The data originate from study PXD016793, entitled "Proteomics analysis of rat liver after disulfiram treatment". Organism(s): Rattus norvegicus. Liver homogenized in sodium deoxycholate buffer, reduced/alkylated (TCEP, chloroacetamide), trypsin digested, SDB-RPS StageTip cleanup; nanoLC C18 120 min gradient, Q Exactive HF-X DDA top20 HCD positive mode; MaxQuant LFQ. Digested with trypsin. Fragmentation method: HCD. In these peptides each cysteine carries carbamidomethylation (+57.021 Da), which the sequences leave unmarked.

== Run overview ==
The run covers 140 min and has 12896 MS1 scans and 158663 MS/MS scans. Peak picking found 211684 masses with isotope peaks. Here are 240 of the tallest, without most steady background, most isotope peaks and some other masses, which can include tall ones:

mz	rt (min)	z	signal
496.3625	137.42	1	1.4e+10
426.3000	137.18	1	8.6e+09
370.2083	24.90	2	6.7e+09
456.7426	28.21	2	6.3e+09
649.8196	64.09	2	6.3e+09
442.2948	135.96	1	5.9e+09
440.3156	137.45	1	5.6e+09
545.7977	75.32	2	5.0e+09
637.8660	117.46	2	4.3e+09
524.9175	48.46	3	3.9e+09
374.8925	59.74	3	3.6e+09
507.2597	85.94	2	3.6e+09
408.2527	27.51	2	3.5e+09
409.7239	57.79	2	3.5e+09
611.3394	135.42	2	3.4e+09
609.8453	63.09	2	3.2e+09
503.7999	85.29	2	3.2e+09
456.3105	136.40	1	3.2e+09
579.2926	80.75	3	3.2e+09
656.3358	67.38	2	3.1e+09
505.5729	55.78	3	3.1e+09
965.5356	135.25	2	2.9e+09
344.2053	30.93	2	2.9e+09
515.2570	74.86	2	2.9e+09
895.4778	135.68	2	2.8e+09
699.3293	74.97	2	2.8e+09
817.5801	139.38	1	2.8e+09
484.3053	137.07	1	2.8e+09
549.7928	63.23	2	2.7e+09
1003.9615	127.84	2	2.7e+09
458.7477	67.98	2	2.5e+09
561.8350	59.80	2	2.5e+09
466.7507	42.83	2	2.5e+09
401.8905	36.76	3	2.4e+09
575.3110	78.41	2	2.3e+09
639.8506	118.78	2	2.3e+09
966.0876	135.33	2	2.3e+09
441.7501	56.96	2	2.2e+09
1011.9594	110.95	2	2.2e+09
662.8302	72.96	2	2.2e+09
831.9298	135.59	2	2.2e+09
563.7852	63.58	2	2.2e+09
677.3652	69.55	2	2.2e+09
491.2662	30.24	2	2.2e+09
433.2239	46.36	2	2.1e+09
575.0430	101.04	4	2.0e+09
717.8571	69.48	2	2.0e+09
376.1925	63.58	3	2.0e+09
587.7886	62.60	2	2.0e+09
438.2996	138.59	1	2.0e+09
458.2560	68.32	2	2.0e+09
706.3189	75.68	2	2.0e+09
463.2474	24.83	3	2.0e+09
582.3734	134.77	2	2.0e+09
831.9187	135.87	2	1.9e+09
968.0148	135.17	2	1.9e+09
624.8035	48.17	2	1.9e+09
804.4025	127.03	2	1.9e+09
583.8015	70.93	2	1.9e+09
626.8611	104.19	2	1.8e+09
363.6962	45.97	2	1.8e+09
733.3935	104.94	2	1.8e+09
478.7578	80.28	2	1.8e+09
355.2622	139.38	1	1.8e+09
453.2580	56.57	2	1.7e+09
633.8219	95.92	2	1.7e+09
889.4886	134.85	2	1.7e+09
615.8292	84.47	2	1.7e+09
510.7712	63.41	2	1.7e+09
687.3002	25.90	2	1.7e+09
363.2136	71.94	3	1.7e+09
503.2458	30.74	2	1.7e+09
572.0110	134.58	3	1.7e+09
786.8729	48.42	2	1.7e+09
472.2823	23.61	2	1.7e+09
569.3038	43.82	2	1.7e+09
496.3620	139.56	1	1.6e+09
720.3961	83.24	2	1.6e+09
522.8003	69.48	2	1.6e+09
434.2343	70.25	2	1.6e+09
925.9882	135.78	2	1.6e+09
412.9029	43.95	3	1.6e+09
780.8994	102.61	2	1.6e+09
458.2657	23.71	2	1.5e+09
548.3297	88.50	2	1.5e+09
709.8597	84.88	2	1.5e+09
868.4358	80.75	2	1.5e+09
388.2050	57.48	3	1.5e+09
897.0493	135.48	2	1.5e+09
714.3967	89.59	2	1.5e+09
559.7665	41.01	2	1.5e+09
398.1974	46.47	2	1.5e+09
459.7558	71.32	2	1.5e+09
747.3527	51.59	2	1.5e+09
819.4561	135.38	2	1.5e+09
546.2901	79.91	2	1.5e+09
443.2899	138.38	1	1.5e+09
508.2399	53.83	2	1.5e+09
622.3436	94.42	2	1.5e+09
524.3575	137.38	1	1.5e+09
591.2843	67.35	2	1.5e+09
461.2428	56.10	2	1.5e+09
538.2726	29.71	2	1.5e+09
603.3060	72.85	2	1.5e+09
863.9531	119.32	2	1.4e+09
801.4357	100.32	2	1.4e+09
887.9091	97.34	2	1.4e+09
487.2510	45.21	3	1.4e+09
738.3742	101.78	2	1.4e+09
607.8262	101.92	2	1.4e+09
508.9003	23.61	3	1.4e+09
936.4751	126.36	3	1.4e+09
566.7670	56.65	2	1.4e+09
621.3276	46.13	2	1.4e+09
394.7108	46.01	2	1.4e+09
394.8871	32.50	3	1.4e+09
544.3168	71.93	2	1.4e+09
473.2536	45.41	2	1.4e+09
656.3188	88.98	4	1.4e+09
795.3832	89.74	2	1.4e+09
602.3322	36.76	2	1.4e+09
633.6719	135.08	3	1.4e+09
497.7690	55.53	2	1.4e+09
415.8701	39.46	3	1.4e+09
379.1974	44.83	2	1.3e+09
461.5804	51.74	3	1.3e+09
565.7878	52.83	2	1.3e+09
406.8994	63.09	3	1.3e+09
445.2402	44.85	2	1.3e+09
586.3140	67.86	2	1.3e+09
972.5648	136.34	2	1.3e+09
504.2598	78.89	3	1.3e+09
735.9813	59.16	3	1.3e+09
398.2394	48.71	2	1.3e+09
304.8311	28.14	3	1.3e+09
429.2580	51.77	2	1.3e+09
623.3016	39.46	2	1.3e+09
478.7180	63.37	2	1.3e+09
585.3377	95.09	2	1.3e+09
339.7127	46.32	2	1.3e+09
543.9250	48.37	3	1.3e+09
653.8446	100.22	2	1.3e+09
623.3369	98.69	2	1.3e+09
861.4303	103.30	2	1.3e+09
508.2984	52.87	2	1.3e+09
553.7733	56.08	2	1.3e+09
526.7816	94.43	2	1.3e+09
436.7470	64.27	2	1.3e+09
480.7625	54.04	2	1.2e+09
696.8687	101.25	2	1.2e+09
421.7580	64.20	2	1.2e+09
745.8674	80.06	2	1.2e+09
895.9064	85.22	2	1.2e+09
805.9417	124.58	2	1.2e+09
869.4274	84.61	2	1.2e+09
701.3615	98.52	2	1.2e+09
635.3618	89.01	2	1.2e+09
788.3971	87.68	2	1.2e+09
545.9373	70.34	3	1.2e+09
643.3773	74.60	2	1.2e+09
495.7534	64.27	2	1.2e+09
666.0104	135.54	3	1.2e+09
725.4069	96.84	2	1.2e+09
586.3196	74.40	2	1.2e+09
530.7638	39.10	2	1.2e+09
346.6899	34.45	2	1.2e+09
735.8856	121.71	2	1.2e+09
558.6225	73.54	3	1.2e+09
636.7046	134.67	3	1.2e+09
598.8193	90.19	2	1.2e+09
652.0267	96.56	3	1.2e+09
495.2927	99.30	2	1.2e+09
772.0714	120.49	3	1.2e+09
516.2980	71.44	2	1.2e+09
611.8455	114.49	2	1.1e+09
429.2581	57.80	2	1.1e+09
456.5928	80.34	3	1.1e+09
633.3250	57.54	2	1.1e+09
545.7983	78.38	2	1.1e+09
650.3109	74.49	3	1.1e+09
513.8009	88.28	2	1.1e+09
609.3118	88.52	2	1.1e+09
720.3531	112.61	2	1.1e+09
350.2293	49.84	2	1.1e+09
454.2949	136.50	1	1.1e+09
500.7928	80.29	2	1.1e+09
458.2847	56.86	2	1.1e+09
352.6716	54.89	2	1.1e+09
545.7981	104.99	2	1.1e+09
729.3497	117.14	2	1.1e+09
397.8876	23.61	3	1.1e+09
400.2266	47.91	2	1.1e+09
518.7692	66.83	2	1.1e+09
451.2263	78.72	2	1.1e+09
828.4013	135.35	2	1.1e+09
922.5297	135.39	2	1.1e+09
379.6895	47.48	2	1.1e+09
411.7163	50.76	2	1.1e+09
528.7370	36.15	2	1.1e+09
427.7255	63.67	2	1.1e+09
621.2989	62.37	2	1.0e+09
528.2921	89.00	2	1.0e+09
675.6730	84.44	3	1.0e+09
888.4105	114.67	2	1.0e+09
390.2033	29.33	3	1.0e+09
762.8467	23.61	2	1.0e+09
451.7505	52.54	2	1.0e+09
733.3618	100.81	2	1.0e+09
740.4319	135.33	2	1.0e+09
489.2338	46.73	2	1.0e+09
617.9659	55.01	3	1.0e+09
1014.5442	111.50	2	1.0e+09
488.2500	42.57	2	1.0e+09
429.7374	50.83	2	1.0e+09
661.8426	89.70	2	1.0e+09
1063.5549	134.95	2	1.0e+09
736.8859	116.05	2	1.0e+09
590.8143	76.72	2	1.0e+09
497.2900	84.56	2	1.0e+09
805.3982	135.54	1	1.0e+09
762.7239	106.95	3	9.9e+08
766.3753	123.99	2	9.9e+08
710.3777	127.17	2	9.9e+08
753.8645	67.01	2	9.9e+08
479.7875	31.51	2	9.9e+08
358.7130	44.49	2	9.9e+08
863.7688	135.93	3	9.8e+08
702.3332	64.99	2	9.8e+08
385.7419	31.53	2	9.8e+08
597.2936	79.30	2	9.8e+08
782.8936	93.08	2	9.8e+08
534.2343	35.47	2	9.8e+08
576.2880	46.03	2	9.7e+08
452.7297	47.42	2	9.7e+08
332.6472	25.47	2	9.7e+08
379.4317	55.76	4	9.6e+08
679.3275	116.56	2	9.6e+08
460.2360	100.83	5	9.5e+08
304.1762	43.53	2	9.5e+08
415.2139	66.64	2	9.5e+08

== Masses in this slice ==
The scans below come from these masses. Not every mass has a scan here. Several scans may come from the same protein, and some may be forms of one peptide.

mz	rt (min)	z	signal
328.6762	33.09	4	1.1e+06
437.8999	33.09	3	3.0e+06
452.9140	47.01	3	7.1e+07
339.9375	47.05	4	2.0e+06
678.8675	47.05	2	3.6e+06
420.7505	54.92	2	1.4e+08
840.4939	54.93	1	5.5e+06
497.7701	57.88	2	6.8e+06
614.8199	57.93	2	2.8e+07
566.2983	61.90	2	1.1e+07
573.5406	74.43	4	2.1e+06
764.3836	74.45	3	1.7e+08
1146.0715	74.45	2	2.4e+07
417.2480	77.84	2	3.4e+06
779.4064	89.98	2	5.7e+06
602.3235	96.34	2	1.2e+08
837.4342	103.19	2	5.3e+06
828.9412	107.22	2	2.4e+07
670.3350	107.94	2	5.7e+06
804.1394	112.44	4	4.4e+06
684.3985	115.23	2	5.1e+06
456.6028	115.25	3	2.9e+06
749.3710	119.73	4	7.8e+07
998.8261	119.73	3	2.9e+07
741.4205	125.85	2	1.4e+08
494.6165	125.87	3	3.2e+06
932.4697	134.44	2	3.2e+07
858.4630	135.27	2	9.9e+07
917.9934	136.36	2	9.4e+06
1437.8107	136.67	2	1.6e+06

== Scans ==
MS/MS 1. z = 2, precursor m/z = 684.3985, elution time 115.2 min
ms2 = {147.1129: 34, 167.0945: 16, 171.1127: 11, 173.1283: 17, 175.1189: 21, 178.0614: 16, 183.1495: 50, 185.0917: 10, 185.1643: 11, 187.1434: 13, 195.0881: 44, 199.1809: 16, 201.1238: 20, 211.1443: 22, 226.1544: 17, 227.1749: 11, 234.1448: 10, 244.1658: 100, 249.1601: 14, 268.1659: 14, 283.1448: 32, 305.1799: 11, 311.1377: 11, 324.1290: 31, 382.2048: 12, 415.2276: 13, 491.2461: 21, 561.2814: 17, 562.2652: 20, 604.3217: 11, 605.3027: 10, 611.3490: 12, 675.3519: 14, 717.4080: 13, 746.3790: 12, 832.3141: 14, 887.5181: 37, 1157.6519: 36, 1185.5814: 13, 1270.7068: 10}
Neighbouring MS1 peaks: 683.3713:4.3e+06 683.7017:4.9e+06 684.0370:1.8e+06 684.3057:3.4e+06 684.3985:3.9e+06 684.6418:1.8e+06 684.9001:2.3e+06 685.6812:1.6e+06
Ion assignments: y1 = 147.1129, y2 = 234.1448, y3 = 305.1799, y5 = 491.2461, y7 = 717.4080, y9 = 887.5181, y12 = 1157.6519, b2 = 211.1443, b3 = 268.1659, b4 = 382.2048, a2 = 183.1495
Top candidate: PLGNVGLLIGEASK (confidence 99%)
From: Very long-chain specific acyl-CoA dehydrogenase, mitochondrial (Acadvl, P45953)

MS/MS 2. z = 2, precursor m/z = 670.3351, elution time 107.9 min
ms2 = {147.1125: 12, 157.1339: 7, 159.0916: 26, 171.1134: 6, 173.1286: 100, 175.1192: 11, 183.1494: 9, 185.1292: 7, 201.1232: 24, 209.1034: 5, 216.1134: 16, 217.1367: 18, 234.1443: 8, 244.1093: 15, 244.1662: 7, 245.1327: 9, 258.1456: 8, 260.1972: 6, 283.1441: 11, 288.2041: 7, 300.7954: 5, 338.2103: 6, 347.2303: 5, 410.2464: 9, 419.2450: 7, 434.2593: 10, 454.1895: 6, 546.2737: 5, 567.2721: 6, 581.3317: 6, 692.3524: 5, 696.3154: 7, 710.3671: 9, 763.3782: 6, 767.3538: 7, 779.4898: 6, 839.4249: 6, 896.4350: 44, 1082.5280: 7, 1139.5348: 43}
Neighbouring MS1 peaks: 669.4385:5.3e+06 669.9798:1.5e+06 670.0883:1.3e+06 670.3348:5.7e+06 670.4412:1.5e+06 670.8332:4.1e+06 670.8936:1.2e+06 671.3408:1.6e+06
Ion assignments: y1 = 147.1125, y2 = 234.1443, y3 = 347.2303, y4 = 434.2593, y5 = 581.3317, y6 = 710.3671, y7 = 839.4249, y8 = 896.4350, y9 = 1082.5280, y10 = 1139.5348, b2 = 201.1232, b3 = 258.1456, y6-H2O = 692.3524, a2 = 173.1286, internal IG = 171.1134, internal GW-CO = 216.1134, internal GW = 244.1093, immonium W = 159.0916
Top candidate: SIGWGEEFSLSK (confidence 90%)
From: Protein archease (Zbtb8os, A0ABK0LUJ7)
Another precursor seems to contribute: HAMNLEAVNTYEGTHDIHALILGR (4+, m/z 669.59): y1 = 175.1192, b2 = 209.1034, b4 = 454.1895, b5 = 567.2721, b6 = 696.3154, b7 = 767.3538, y7 = 779.4898

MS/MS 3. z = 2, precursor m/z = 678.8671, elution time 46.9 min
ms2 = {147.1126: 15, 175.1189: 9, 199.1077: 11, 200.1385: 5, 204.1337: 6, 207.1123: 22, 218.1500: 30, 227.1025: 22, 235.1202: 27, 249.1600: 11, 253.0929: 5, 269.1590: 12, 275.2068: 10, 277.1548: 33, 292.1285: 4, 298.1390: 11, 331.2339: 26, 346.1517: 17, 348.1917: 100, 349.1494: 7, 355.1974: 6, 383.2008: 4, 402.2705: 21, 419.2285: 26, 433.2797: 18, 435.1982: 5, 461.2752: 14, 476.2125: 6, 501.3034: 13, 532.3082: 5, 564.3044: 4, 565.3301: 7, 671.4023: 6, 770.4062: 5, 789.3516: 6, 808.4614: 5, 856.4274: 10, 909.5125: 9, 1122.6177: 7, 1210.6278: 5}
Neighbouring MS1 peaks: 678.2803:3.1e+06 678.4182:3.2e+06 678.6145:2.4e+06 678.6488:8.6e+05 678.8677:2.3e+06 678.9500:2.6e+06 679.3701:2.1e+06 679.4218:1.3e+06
Ion assignments: y1 = 147.1126, y2 = 275.2068, y4 = 501.3034, y6 = 671.4023, y7 = 808.4614, y8 = 909.5125, y11 = 1122.6177, b3 = 292.1285, b4 = 349.1494, b9 = 856.4274, b12 = 1210.6278, a2 = 207.1123
Top candidate: SFGGVTHGLPEKK (confidence 99%)
From: Very long-chain specific acyl-CoA dehydrogenase, mitochondrial (Acadvl, P45953)

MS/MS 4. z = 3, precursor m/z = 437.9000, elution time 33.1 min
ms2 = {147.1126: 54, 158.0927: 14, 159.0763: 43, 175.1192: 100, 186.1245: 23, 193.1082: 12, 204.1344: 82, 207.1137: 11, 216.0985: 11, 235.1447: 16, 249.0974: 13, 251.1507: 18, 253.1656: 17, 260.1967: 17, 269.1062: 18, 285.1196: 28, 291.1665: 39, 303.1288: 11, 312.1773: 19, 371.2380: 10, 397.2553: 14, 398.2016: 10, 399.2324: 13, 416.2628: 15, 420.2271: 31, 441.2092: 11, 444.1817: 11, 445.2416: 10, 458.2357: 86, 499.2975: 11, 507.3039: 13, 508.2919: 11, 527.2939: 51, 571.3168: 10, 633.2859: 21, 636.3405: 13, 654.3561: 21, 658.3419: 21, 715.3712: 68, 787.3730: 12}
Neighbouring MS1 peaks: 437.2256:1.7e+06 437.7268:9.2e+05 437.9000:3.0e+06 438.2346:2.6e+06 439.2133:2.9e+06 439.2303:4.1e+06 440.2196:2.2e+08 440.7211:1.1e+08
Ion assignments: y1 = 147.1126, y2 = 260.1967, y3 = 397.2553, y5 = 654.3561, b3 = 399.2324, b4 = 527.2939, b6 = 787.3730, y4-H2O = 507.3039, y4-NH3 = 508.2919, y5-H2O = 636.3405, b2-NH3 = 253.1656, a3 = 371.2380, a4 = 499.2975
Top candidate: LREQMEQHLK (confidence 99%)
From: Medium-chain acyl-CoA ligase ACSF2, mitochondrial (Acsf2, Q499N5)
Another precursor seems to contribute: SAGSIPGER (2+, m/z 437.23): b2 = 159.0763, y1 = 175.1192, b3 = 216.0985, b4 = 303.1288, y4 = 458.2357, y5 = 571.3168, y7 = 715.3712

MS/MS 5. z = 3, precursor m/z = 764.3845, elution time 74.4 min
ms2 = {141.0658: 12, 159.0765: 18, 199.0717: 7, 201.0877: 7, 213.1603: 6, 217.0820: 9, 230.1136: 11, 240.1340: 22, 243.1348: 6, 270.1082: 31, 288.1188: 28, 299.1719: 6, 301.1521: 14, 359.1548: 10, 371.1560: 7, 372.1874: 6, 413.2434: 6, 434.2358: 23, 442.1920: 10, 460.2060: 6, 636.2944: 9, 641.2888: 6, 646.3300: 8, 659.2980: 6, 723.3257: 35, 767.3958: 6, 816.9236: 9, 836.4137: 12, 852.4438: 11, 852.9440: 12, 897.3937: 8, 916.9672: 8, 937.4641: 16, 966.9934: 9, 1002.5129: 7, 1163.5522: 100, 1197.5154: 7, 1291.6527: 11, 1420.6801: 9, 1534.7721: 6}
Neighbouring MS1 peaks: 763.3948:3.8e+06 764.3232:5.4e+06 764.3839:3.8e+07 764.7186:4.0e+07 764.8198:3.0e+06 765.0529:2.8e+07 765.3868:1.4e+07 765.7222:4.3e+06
Ion assignments: y4 = 434.2358, y6 = 636.2944, y7 = 723.3257, y8 = 836.4137, y9 = 937.4641, y11 = 1163.5522, y12 = 1291.6527, y12^2 = 646.3300, y13 = 1420.6801, y14^2 = 767.3958, y15^2 = 816.9236, y16^2 = 852.4438, y18^2 = 966.9934, y19^2 = 1002.5129, b2 = 159.0765, b3 = 288.1188, b4 = 359.1548, b5 = 460.2060, b7 = 659.2980, b2-H2O = 141.0658, b3-H2O = 270.1082, b5-H2O = 442.1920, b7-H2O = 641.2888, internal SE-H2O = 199.0717, internal EA = 201.0877, internal VL = 213.1603, internal SE = 217.0820, internal TQ = 230.1136, internal LE = 243.1348, internal QAV = 299.1719, internal ATQ = 301.1521, internal ATQA = 372.1874, y16^2 M+1 = 852.9440
Top candidate: ASEATQAVLEKPETLSSDASTR (confidence 99%)
From: Very long-chain specific acyl-CoA dehydrogenase, mitochondrial (Acadvl, P45953)

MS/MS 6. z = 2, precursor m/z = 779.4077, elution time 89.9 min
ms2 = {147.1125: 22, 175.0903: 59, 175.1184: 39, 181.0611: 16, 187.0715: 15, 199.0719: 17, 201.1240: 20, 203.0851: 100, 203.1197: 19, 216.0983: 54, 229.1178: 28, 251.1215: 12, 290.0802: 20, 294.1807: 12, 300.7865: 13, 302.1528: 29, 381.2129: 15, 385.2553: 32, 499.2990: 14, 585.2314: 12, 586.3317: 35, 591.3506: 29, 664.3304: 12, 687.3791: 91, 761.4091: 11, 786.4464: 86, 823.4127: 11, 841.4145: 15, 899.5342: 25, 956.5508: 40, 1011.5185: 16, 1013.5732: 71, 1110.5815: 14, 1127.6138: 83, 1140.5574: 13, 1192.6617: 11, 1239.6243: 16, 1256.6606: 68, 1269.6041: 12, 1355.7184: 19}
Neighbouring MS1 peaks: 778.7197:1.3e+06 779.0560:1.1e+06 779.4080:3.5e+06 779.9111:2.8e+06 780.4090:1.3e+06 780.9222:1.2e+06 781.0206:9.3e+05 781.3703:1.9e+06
Ion assignments: y1 = 175.1184, y3 = 385.2553, y4 = 499.2990, y5 = 586.3317, y6 = 687.3791, y7 = 786.4464, y8 = 899.5342, y9 = 956.5508, y10 = 1013.5732, y11 = 1127.6138, y12 = 1256.6606, y13 = 1355.7184, b2 = 203.0851, b3 = 302.1528, y11-NH3 = 1110.5815, y12-NH3 = 1239.6243, b6-NH3 = 585.2314, a2 = 175.0903, internal VT = 201.1240, internal VE = 229.1178
Top candidate: AMVENGGLVTSNPLR (confidence 99%)
From: Very long-chain specific acyl-CoA dehydrogenase, mitochondrial (Acadvl, P45953)

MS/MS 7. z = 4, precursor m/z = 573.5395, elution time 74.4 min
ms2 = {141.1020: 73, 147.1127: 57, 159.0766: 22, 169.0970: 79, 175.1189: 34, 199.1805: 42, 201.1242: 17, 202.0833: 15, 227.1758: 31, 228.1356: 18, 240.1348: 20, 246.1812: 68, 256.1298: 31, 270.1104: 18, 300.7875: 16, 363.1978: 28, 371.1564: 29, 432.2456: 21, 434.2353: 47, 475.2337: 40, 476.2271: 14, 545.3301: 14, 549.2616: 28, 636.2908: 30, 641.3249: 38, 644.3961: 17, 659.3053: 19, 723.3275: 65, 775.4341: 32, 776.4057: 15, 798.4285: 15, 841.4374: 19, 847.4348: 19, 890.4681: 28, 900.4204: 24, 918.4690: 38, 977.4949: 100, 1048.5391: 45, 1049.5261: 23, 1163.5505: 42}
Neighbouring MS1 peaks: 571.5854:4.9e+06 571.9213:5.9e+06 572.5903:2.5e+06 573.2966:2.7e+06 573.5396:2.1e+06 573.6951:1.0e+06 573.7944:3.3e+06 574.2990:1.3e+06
Same neutral mass as scan 5, at another charge and at about the same time. The peaks in common include scan 5's b2, b7, y4, y6, y7 and y11.
Ion assignments: y1 = 175.1189, y3 = 363.1978, y4 = 434.2353, y5 = 549.2616, y6 = 636.2908, y7 = 723.3275, y11 = 1163.5505, b2 = 159.0766, b7 = 659.3053, b3-H2O = 270.1104, b15-NH3^2 = 776.4057
Top candidate: ASEATQAVLEKPETLSSDASTR (confidence 90%)
From: Very long-chain specific acyl-CoA dehydrogenase, mitochondrial (Acadvl, P45953)

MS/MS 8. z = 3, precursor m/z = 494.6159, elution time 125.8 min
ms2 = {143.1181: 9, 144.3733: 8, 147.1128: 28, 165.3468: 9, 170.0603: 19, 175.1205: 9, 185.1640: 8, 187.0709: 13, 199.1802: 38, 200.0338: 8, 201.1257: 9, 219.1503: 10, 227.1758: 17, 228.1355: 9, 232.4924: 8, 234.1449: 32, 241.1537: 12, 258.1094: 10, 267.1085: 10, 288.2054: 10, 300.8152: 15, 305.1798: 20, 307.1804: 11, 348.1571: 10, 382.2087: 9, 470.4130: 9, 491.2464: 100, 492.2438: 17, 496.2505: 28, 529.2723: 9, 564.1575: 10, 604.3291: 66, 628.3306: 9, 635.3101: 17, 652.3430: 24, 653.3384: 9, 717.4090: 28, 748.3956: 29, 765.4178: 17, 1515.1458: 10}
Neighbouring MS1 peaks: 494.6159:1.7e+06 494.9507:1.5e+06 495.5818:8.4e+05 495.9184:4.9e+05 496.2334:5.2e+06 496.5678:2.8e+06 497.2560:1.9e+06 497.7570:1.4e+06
Compared with scan 1, this peptide measures about 114.04 Da heavier. Shared peaks include that scan's y1, y2, y3, y5 and y7. Moved by the same mass: scan 1's b3 to 382.2087 (b4 here), b4 to 496.2505 (b5 here).
Ion assignments: y1 = 147.1128, y2 = 234.1449, y3 = 305.1798, y5 = 491.2464, y6 = 604.3291, y7 = 717.4090, b4 = 382.2087, b5 = 496.2505, b7 = 652.3430, b8 = 765.4178, b3-H2O = 307.1804, b7-NH3 = 635.3101, b8-NH3 = 748.3956, internal GE = 187.0709, internal LL-CO = 199.1802, internal LL = 227.1758, internal GEA = 258.1094
Top candidate: NPLGNVGLLIGEASK (confidence 99%)
From: Very long-chain specific acyl-CoA dehydrogenase, mitochondrial (Acadvl, P45953)

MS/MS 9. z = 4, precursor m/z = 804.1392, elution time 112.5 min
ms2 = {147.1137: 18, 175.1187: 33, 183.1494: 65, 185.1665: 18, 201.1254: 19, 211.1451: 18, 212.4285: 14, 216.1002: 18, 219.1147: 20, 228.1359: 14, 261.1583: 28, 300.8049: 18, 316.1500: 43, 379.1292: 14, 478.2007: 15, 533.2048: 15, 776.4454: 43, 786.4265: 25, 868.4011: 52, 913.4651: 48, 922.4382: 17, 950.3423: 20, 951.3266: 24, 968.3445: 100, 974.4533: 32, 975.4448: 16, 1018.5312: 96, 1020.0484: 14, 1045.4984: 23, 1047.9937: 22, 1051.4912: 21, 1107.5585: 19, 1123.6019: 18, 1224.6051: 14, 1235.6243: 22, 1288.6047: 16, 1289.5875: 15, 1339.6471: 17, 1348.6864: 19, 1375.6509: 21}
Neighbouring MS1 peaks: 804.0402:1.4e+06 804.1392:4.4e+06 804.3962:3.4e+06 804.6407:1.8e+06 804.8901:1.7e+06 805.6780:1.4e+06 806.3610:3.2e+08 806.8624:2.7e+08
Ion assignments: y1 = 147.1137, y2 = 261.1583, y8 = 913.4651, y10 = 1107.5585, y11 = 1235.6243, y12 = 1348.6864, y19^2 = 1018.5312, y21^2 = 1123.6019, b4 = 379.1292, b5 = 478.2007, b9 = 968.3445, b9-H2O = 950.3423, b9-NH3 = 951.3266, internal PL-CO = 183.1494, internal LS = 201.1254, internal PL = 211.1451, internal TN = 216.1002, internal IGG = 228.1359
Top candidate: SSGM(+15.99)VDCTNPLPIGGLSYIQGHTDSHLVNK (confidence 90%)
From: Medium-chain acyl-CoA ligase ACSF2, mitochondrial (Acsf2, Q499N5)

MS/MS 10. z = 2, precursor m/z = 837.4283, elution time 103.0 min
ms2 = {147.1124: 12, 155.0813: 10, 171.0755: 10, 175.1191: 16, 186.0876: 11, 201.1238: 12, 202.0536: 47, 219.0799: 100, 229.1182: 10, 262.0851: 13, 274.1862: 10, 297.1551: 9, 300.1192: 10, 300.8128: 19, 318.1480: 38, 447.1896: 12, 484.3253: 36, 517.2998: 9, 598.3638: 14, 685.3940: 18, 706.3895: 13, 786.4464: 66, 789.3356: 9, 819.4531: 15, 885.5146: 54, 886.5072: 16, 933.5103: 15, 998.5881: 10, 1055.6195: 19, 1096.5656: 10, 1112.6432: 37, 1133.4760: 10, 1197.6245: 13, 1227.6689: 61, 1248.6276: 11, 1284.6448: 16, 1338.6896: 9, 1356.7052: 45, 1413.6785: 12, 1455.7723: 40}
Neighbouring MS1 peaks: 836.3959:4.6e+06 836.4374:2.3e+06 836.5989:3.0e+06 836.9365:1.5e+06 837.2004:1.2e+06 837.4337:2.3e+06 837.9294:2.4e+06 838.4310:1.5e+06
Ion assignments: y2 = 274.1862, y4 = 484.3253, y5 = 598.3638, y6 = 685.3940, y7 = 786.4464, y8 = 885.5146, y9 = 998.5881, y10 = 1055.6195, y11 = 1112.6432, y12 = 1227.6689, y13 = 1356.7052, y14 = 1455.7723, b2 = 219.0799, b3 = 318.1480, b4 = 447.1896, b8 = 789.3356, y13-H2O = 1338.6896, b2-CH4SO = 155.0813, internal VT = 201.1238, internal VE = 229.1182
Top candidate: AM(+15.99)VEN(+0.98)GGLVTSNPLRV (confidence 99%)
From: Very long-chain specific acyl-CoA dehydrogenase, mitochondrial (Acadvl, P45953)

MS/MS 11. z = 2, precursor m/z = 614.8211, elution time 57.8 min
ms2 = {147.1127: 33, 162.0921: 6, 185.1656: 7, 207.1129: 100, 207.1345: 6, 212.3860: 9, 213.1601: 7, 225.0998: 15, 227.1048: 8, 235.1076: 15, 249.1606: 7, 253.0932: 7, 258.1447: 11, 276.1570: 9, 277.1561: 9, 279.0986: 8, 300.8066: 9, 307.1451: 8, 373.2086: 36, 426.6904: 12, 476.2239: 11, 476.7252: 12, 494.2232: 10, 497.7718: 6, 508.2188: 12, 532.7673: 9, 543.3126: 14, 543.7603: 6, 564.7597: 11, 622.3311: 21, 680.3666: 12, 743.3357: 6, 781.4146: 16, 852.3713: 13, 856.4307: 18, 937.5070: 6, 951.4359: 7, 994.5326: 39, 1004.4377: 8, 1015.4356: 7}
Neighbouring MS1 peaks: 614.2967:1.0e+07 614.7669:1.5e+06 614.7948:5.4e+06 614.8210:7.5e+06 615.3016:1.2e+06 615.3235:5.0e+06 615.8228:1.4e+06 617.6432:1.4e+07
Compared with scan 3, this peptide measures about 128.09 Da lighter. Recurring here: scan 3's b9 and y1. Shifted by that mass: that scan's y4 to 373.2086 (y3 here), y6 to 543.3126 (y5 here), y7 to 680.3666 (y6 here), y8 to 781.4146 (y7 here), y11 to 994.5326 (y10 here).
Ion assignments: y1 = 147.1127, y2 = 276.1570, y3 = 373.2086, y5 = 543.3126, y6 = 680.3666, y7 = 781.4146, y9 = 937.5070, y10 = 994.5326, y10^2 = 497.7718, b2 = 235.1076, b8 = 743.3357, b9 = 856.4307, y2-H2O = 258.1447, b11-H2O^2 = 532.7673, a2 = 207.1129, internal PE = 227.1048
Top candidate: SFGGVTHGLPEK (confidence 99%)
From: Very long-chain specific acyl-CoA dehydrogenase, mitochondrial (Acadvl, P45953)

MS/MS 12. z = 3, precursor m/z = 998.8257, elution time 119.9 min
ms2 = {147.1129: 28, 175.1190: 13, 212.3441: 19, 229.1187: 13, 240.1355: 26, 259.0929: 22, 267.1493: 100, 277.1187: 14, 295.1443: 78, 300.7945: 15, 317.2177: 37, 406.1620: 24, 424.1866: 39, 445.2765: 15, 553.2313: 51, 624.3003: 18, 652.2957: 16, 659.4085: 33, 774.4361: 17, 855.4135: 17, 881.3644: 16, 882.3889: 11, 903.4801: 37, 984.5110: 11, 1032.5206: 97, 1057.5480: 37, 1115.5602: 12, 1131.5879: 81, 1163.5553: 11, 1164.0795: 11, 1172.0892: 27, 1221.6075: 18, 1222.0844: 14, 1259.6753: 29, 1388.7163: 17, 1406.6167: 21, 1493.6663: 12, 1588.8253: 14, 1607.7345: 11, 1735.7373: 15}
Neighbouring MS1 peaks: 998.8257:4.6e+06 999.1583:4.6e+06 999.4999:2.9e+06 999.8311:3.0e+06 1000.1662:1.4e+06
Ion assignments: y1 = 147.1129, y3 = 317.2177, y4 = 445.2765, y6 = 659.4085, y7 = 774.4361, y8 = 903.4801, y9 = 1032.5206, y10 = 1131.5879, y11 = 1259.6753, y12 = 1388.7163, y14 = 1588.8253, y19^2 = 1057.5480, y21^2 = 1172.0892, y22^2 = 1221.6075, b2 = 295.1443, b3 = 424.1866, b4 = 553.2313, b5 = 652.2957, b7 = 881.3644, b12 = 1406.6167, b13 = 1493.6663, y21-NH3^2 = 1163.5553, a2 = 267.1493, a5 = 624.3003, internal EV = 229.1187, internal EE = 259.0929, internal FE = 277.1187, internal FEE = 406.1620
Top candidate: FFEEVNDPAKNDSLEKVEEDTLQGLK (confidence 99%)
From: Very long-chain specific acyl-CoA dehydrogenase, mitochondrial (Acadvl, P45953)

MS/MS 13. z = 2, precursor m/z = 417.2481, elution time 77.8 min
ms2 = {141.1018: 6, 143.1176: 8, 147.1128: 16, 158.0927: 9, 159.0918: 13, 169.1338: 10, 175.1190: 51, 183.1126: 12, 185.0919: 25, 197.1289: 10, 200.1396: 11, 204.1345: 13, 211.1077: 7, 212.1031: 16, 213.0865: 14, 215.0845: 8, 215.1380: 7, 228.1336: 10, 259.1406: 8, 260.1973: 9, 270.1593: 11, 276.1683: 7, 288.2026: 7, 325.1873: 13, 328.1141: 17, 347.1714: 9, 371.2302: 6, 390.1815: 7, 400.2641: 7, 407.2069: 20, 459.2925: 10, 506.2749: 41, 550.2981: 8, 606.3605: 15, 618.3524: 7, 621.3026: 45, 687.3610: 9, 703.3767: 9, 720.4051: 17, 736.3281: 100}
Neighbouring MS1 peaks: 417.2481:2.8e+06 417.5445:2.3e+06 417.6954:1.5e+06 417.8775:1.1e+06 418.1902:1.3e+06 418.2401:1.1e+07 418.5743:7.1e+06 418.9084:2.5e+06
Ion assignments: y1 = 147.1128, y2 = 260.1973, y4 = 459.2925, y5 = 606.3605, y6 = 720.4051, b2 = 228.1336, y3-NH3 = 371.2302, y6-NH3 = 703.3767, b2-NH3 = 211.1077, a2 = 200.1396
Top candidate: LNFAQLK (confidence 90%)
From: Medium-chain acyl-CoA ligase ACSF2, mitochondrial (Acsf2, Q499N5)

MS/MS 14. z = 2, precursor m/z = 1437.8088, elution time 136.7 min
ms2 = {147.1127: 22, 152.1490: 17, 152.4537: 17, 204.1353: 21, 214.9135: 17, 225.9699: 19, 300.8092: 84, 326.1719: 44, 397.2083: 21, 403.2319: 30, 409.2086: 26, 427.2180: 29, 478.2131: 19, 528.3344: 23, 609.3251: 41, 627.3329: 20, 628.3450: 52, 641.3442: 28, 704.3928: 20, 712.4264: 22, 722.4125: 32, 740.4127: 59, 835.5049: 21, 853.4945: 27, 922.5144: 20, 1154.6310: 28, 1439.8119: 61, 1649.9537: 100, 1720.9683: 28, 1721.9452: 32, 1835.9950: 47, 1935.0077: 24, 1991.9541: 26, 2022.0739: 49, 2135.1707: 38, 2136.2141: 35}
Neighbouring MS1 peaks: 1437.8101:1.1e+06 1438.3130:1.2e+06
Ion assignments: y1 = 147.1127, y2 = 204.1353, y5 = 403.2319, y15 = 1439.8119, y17 = 1649.9537, y18 = 1720.9683, y19 = 1835.9950, y21 = 2022.0739, y22 = 2135.1707, b3 = 326.1719, b6 = 641.3442, b7 = 740.4127, b8 = 853.4945, b11 = 1154.6310, b7-H2O = 722.4125, b8-H2O = 835.5049, b9-H2O = 922.5144, internal DAPL = 397.2083, internal PDLT = 427.2180, internal PDLTTV = 627.3329
Top candidate: LPDLTTVISVDAPLPGTLLLDEVVAAGGK (confidence 90%)
From: Medium-chain acyl-CoA ligase ACSF2, mitochondrial (Acsf2, Q499N5)

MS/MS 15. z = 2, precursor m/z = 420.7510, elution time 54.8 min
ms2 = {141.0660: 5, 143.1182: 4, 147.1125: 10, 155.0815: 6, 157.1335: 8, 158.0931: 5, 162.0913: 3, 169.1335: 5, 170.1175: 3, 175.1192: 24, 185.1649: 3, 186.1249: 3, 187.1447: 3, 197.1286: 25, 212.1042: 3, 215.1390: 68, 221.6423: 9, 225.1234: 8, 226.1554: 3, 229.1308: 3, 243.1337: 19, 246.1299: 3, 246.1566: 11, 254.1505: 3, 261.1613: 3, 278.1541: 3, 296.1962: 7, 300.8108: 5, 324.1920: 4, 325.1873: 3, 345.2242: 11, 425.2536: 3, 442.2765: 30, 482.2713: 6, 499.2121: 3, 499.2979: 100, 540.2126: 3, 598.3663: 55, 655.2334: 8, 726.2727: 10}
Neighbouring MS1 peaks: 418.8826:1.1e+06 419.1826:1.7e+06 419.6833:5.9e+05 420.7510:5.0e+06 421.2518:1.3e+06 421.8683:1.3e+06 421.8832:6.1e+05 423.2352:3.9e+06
Ion assignments: y1 = 175.1192, y2 = 246.1566, y3 = 345.2242, y4 = 442.2765, y4^2 = 221.6423, y5 = 499.2979, y6 = 598.3663, b2 = 243.1337, y1-NH3 = 158.0931, y2-NH3 = 229.1308, y4-NH3 = 425.2536, y5-NH3 = 482.2713, b2-H2O = 225.1234, b3-H2O = 324.1920, a2 = 215.1390, internal GP = 155.0815, internal PV-CO = 169.1335, internal PV = 197.1286, internal VGP = 254.1505, internal GPVA = 325.1873
Top candidate: ELVGPVAR (confidence 99%)
From: Very long-chain specific acyl-CoA dehydrogenase, mitochondrial (Acadvl, P45953)

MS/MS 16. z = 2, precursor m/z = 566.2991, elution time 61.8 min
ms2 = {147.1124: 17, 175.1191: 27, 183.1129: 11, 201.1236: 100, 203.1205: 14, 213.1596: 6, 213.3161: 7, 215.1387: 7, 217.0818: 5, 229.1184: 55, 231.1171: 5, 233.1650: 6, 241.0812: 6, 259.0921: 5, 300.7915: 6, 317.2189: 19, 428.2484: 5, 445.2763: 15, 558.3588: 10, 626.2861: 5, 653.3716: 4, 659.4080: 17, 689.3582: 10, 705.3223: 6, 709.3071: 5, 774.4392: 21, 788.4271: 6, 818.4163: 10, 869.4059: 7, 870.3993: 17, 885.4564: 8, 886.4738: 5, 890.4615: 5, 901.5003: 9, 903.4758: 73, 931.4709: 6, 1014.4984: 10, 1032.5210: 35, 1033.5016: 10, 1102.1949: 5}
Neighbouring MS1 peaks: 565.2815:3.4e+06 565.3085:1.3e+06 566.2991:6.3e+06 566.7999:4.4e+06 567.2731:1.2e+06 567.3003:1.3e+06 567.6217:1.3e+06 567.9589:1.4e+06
Against scan 12, the neutral mass is about 1862.87 Da lighter. The peaks in common include that scan's y1, y3, y4, y6, y7, y8 and y9.
Ion assignments: y1 = 147.1124, y3 = 317.2189, y4 = 445.2763, y5 = 558.3588, y6 = 659.4080, y7 = 774.4392, y8 = 903.4758, y9 = 1032.5210, b2 = 229.1184, y4-NH3 = 428.2484, a2 = 201.1236, internal TL = 215.1387, internal DT = 217.0818, internal EE-H2O = 241.0812, internal EE = 259.0921
Top candidate: VEEDTLQGLK (confidence 99%)
From: Very long-chain specific acyl-CoA dehydrogenase, mitochondrial (Acadvl, P45953)

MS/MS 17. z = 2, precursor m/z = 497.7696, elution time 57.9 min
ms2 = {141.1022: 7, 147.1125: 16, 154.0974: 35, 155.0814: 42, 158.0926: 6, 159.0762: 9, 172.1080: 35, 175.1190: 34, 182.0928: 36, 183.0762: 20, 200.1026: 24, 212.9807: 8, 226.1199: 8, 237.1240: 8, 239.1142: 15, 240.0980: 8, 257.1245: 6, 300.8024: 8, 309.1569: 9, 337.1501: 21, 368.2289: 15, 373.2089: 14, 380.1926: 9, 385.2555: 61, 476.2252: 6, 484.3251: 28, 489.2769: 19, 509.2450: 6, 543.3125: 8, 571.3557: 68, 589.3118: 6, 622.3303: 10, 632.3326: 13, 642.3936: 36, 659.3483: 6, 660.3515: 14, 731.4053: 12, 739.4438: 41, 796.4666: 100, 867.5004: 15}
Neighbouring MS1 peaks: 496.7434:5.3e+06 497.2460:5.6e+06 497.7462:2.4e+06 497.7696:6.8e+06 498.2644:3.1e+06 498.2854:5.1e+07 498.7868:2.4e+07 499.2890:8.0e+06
Compared with scan 11, the neutral mass is about 234.10 Da lighter. The peaks in common include scan 11's y1, y3 and y5. Shifted by that mass: scan 11's b8 to 509.2450 (b6 here), b9 to 622.3303 (b7 here).
Ion assignments: y1 = 147.1125, y3 = 373.2089, y5 = 543.3125, b6 = 509.2450, b7 = 622.3303
Top candidate: GGVTHGLPEK (confidence 60%)
From: Very long-chain specific acyl-CoA dehydrogenase, mitochondrial (Acadvl, P45953), if the peptide is right

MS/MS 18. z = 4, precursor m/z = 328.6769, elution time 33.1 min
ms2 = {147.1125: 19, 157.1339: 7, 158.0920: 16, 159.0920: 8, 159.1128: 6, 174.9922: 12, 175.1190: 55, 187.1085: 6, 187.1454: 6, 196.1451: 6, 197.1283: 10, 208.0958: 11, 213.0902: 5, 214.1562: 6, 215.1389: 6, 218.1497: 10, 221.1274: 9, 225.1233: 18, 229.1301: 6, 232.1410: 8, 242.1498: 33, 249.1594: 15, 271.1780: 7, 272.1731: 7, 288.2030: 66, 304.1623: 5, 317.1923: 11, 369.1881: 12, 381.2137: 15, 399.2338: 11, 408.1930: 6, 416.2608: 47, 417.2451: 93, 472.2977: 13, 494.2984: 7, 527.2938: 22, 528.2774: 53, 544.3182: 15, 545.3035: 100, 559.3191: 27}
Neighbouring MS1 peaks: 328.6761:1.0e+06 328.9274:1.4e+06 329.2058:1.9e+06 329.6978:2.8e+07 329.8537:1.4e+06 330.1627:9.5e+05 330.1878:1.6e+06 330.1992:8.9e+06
Same neutral mass as scan 4, in a different charge state and at about the same time. Recurring here: that scan's b3, b4 and y1.
Ion assignments: y1 = 147.1125, b3 = 399.2338, b4 = 527.2938
Top candidate: LREQMEQHLK (confidence 90%)
From: Medium-chain acyl-CoA ligase ACSF2, mitochondrial (Acsf2, Q499N5)

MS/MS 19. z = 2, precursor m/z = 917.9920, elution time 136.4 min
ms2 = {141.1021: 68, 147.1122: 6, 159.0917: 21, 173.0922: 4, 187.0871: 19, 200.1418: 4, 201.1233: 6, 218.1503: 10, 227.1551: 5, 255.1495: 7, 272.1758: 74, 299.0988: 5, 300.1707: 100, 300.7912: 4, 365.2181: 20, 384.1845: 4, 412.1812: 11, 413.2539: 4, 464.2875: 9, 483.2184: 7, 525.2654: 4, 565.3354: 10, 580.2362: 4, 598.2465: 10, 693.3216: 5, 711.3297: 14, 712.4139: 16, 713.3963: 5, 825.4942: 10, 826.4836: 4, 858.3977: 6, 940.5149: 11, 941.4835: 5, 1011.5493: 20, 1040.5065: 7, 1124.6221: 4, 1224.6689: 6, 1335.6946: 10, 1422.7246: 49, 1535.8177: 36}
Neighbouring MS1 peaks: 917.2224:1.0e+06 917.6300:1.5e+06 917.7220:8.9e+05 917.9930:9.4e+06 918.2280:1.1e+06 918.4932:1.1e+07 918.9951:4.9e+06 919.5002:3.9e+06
Ion assignments: y1 = 147.1122, y2 = 218.1503, y3 = 365.2181, y4 = 464.2875, y5 = 565.3354, y7 = 825.4942, y8 = 940.5149, y9 = 1011.5493, y13 = 1335.6946, y14 = 1422.7246, y15 = 1535.8177, b2 = 300.1707, b3 = 413.2539, y2-NH3 = 201.1233, a2 = 272.1758, internal SN(-17.03)GG = 299.0988, immonium W = 159.0917
Top candidate: IWISN(-17.03)GGLADIFTVFAK (confidence 70%)
From: Very long-chain specific acyl-CoA dehydrogenase, mitochondrial (Acadvl, P45953), if the peptide is right

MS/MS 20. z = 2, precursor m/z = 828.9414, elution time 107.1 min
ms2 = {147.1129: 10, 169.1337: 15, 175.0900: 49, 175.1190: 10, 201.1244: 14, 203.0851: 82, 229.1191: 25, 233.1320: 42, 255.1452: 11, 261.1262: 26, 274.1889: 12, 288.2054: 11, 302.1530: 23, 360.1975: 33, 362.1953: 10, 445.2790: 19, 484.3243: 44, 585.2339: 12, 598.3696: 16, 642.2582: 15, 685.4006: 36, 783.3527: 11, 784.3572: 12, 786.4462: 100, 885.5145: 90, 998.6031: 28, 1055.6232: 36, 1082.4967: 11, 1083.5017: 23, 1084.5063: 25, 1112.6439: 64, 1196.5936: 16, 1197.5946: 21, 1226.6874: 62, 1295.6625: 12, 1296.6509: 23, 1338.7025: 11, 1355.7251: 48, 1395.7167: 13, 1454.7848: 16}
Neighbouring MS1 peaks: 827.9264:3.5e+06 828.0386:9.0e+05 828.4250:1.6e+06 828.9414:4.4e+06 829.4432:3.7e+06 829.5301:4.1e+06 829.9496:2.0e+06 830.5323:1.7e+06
Relative to scan 6, this peptide measures about 99.07 Da heavier. The peaks in common include that scan's b2 and b3. Shifted by that mass: that scan's y1 to 274.1889 (y2 here), y3 to 484.3243 (y4 here), y4 to 598.3696 (y5 here), y5 to 685.4006 (y6 here), y6 to 786.4462 (y7 here).
Ion assignments: y2 = 274.1889, y4 = 484.3243, y5 = 598.3696, y6 = 685.4006, y7 = 786.4462, y8 = 885.5145, y9 = 998.6031, y10 = 1055.6232, y11 = 1112.6439, y12 = 1226.6874, y13 = 1355.7251, y14 = 1454.7848, b2 = 203.0851, b3 = 302.1530, y13-NH3 = 1338.7025, b6-NH3 = 585.2339, b7-NH3 = 642.2582, a2 = 175.0900, internal VT = 201.1244, internal VE = 229.1191
Top candidate: AMVENGGLVTSNPLRV (confidence 99%)
From: Very long-chain specific acyl-CoA dehydrogenase, mitochondrial (Acadvl, P45953)

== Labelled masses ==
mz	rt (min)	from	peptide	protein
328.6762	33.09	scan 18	LREQMEQHLK	Acsf2
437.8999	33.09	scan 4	LREQMEQHLK	Acsf2
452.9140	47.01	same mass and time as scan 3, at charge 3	SFGGVTHGLPEKK	Acadvl
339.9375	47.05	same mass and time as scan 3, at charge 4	SFGGVTHGLPEKK	Acadvl
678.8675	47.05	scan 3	SFGGVTHGLPEKK	Acadvl
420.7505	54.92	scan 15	ELVGPVAR	Acadvl
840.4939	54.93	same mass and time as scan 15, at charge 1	ELVGPVAR	Acadvl
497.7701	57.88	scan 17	GGVTHGLPEK (uncertain)	Acadvl, if the peptide is right
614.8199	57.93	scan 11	SFGGVTHGLPEK	Acadvl
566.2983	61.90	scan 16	VEEDTLQGLK	Acadvl
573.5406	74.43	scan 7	ASEATQAVLEKPETLSSDASTR	Acadvl
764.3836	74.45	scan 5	ASEATQAVLEKPETLSSDASTR	Acadvl
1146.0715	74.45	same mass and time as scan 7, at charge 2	ASEATQAVLEKPETLSSDASTR	Acadvl
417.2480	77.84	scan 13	LNFAQLK	Acsf2
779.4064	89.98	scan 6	AMVENGGLVTSNPLR	Acadvl
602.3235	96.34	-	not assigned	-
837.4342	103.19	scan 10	AM(+15.99)VEN(+0.98)GGLVTSNPLRV	Acadvl
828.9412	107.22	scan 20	AMVENGGLVTSNPLRV	Acadvl
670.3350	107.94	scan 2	SIGWGEEFSLSK	Zbtb8os
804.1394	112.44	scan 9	SSGM(+15.99)VDCTNPLPIGGLSYIQGHTDSHLVNK	Acsf2
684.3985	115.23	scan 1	PLGNVGLLIGEASK	Acadvl
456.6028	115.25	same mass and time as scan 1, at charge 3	PLGNVGLLIGEASK	Acadvl
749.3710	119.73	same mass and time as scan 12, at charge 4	FFEEVNDPAKNDSLEKVEEDTLQGLK	Acadvl
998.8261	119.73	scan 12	FFEEVNDPAKNDSLEKVEEDTLQGLK	Acadvl
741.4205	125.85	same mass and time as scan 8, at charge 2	NPLGNVGLLIGEASK	Acadvl
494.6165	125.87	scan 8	NPLGNVGLLIGEASK	Acadvl
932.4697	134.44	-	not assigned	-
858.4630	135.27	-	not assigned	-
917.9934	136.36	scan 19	IWISN(-17.03)GGLADIFTVFAK (uncertain)	Acadvl, if the peptide is right
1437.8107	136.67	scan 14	LPDLTTVISVDAPLPGTLLLDEVVAAGGK	Acsf2

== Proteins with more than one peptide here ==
- Scans 1, 3, 5, 6, 7, 8, 10, 11, 12, 15, 16 and 20: 10 peptides of Very long-chain specific acyl-CoA dehydrogenase, mitochondrial (Acadvl, P45953). These scans cover residues 41-62, 104-137, 287-299, 493-507 and 640-655 of its 655 residues. Scans 17 and 19 may belong here too.
- Scans 4, 9, 13, 14 and 18: 4 peptides of Medium-chain acyl-CoA ligase ACSF2, mitochondrial (Acsf2, Q499N5). These scans cover residues 43-72, 100-106, 210-238 and 605-614 of its 615 residues.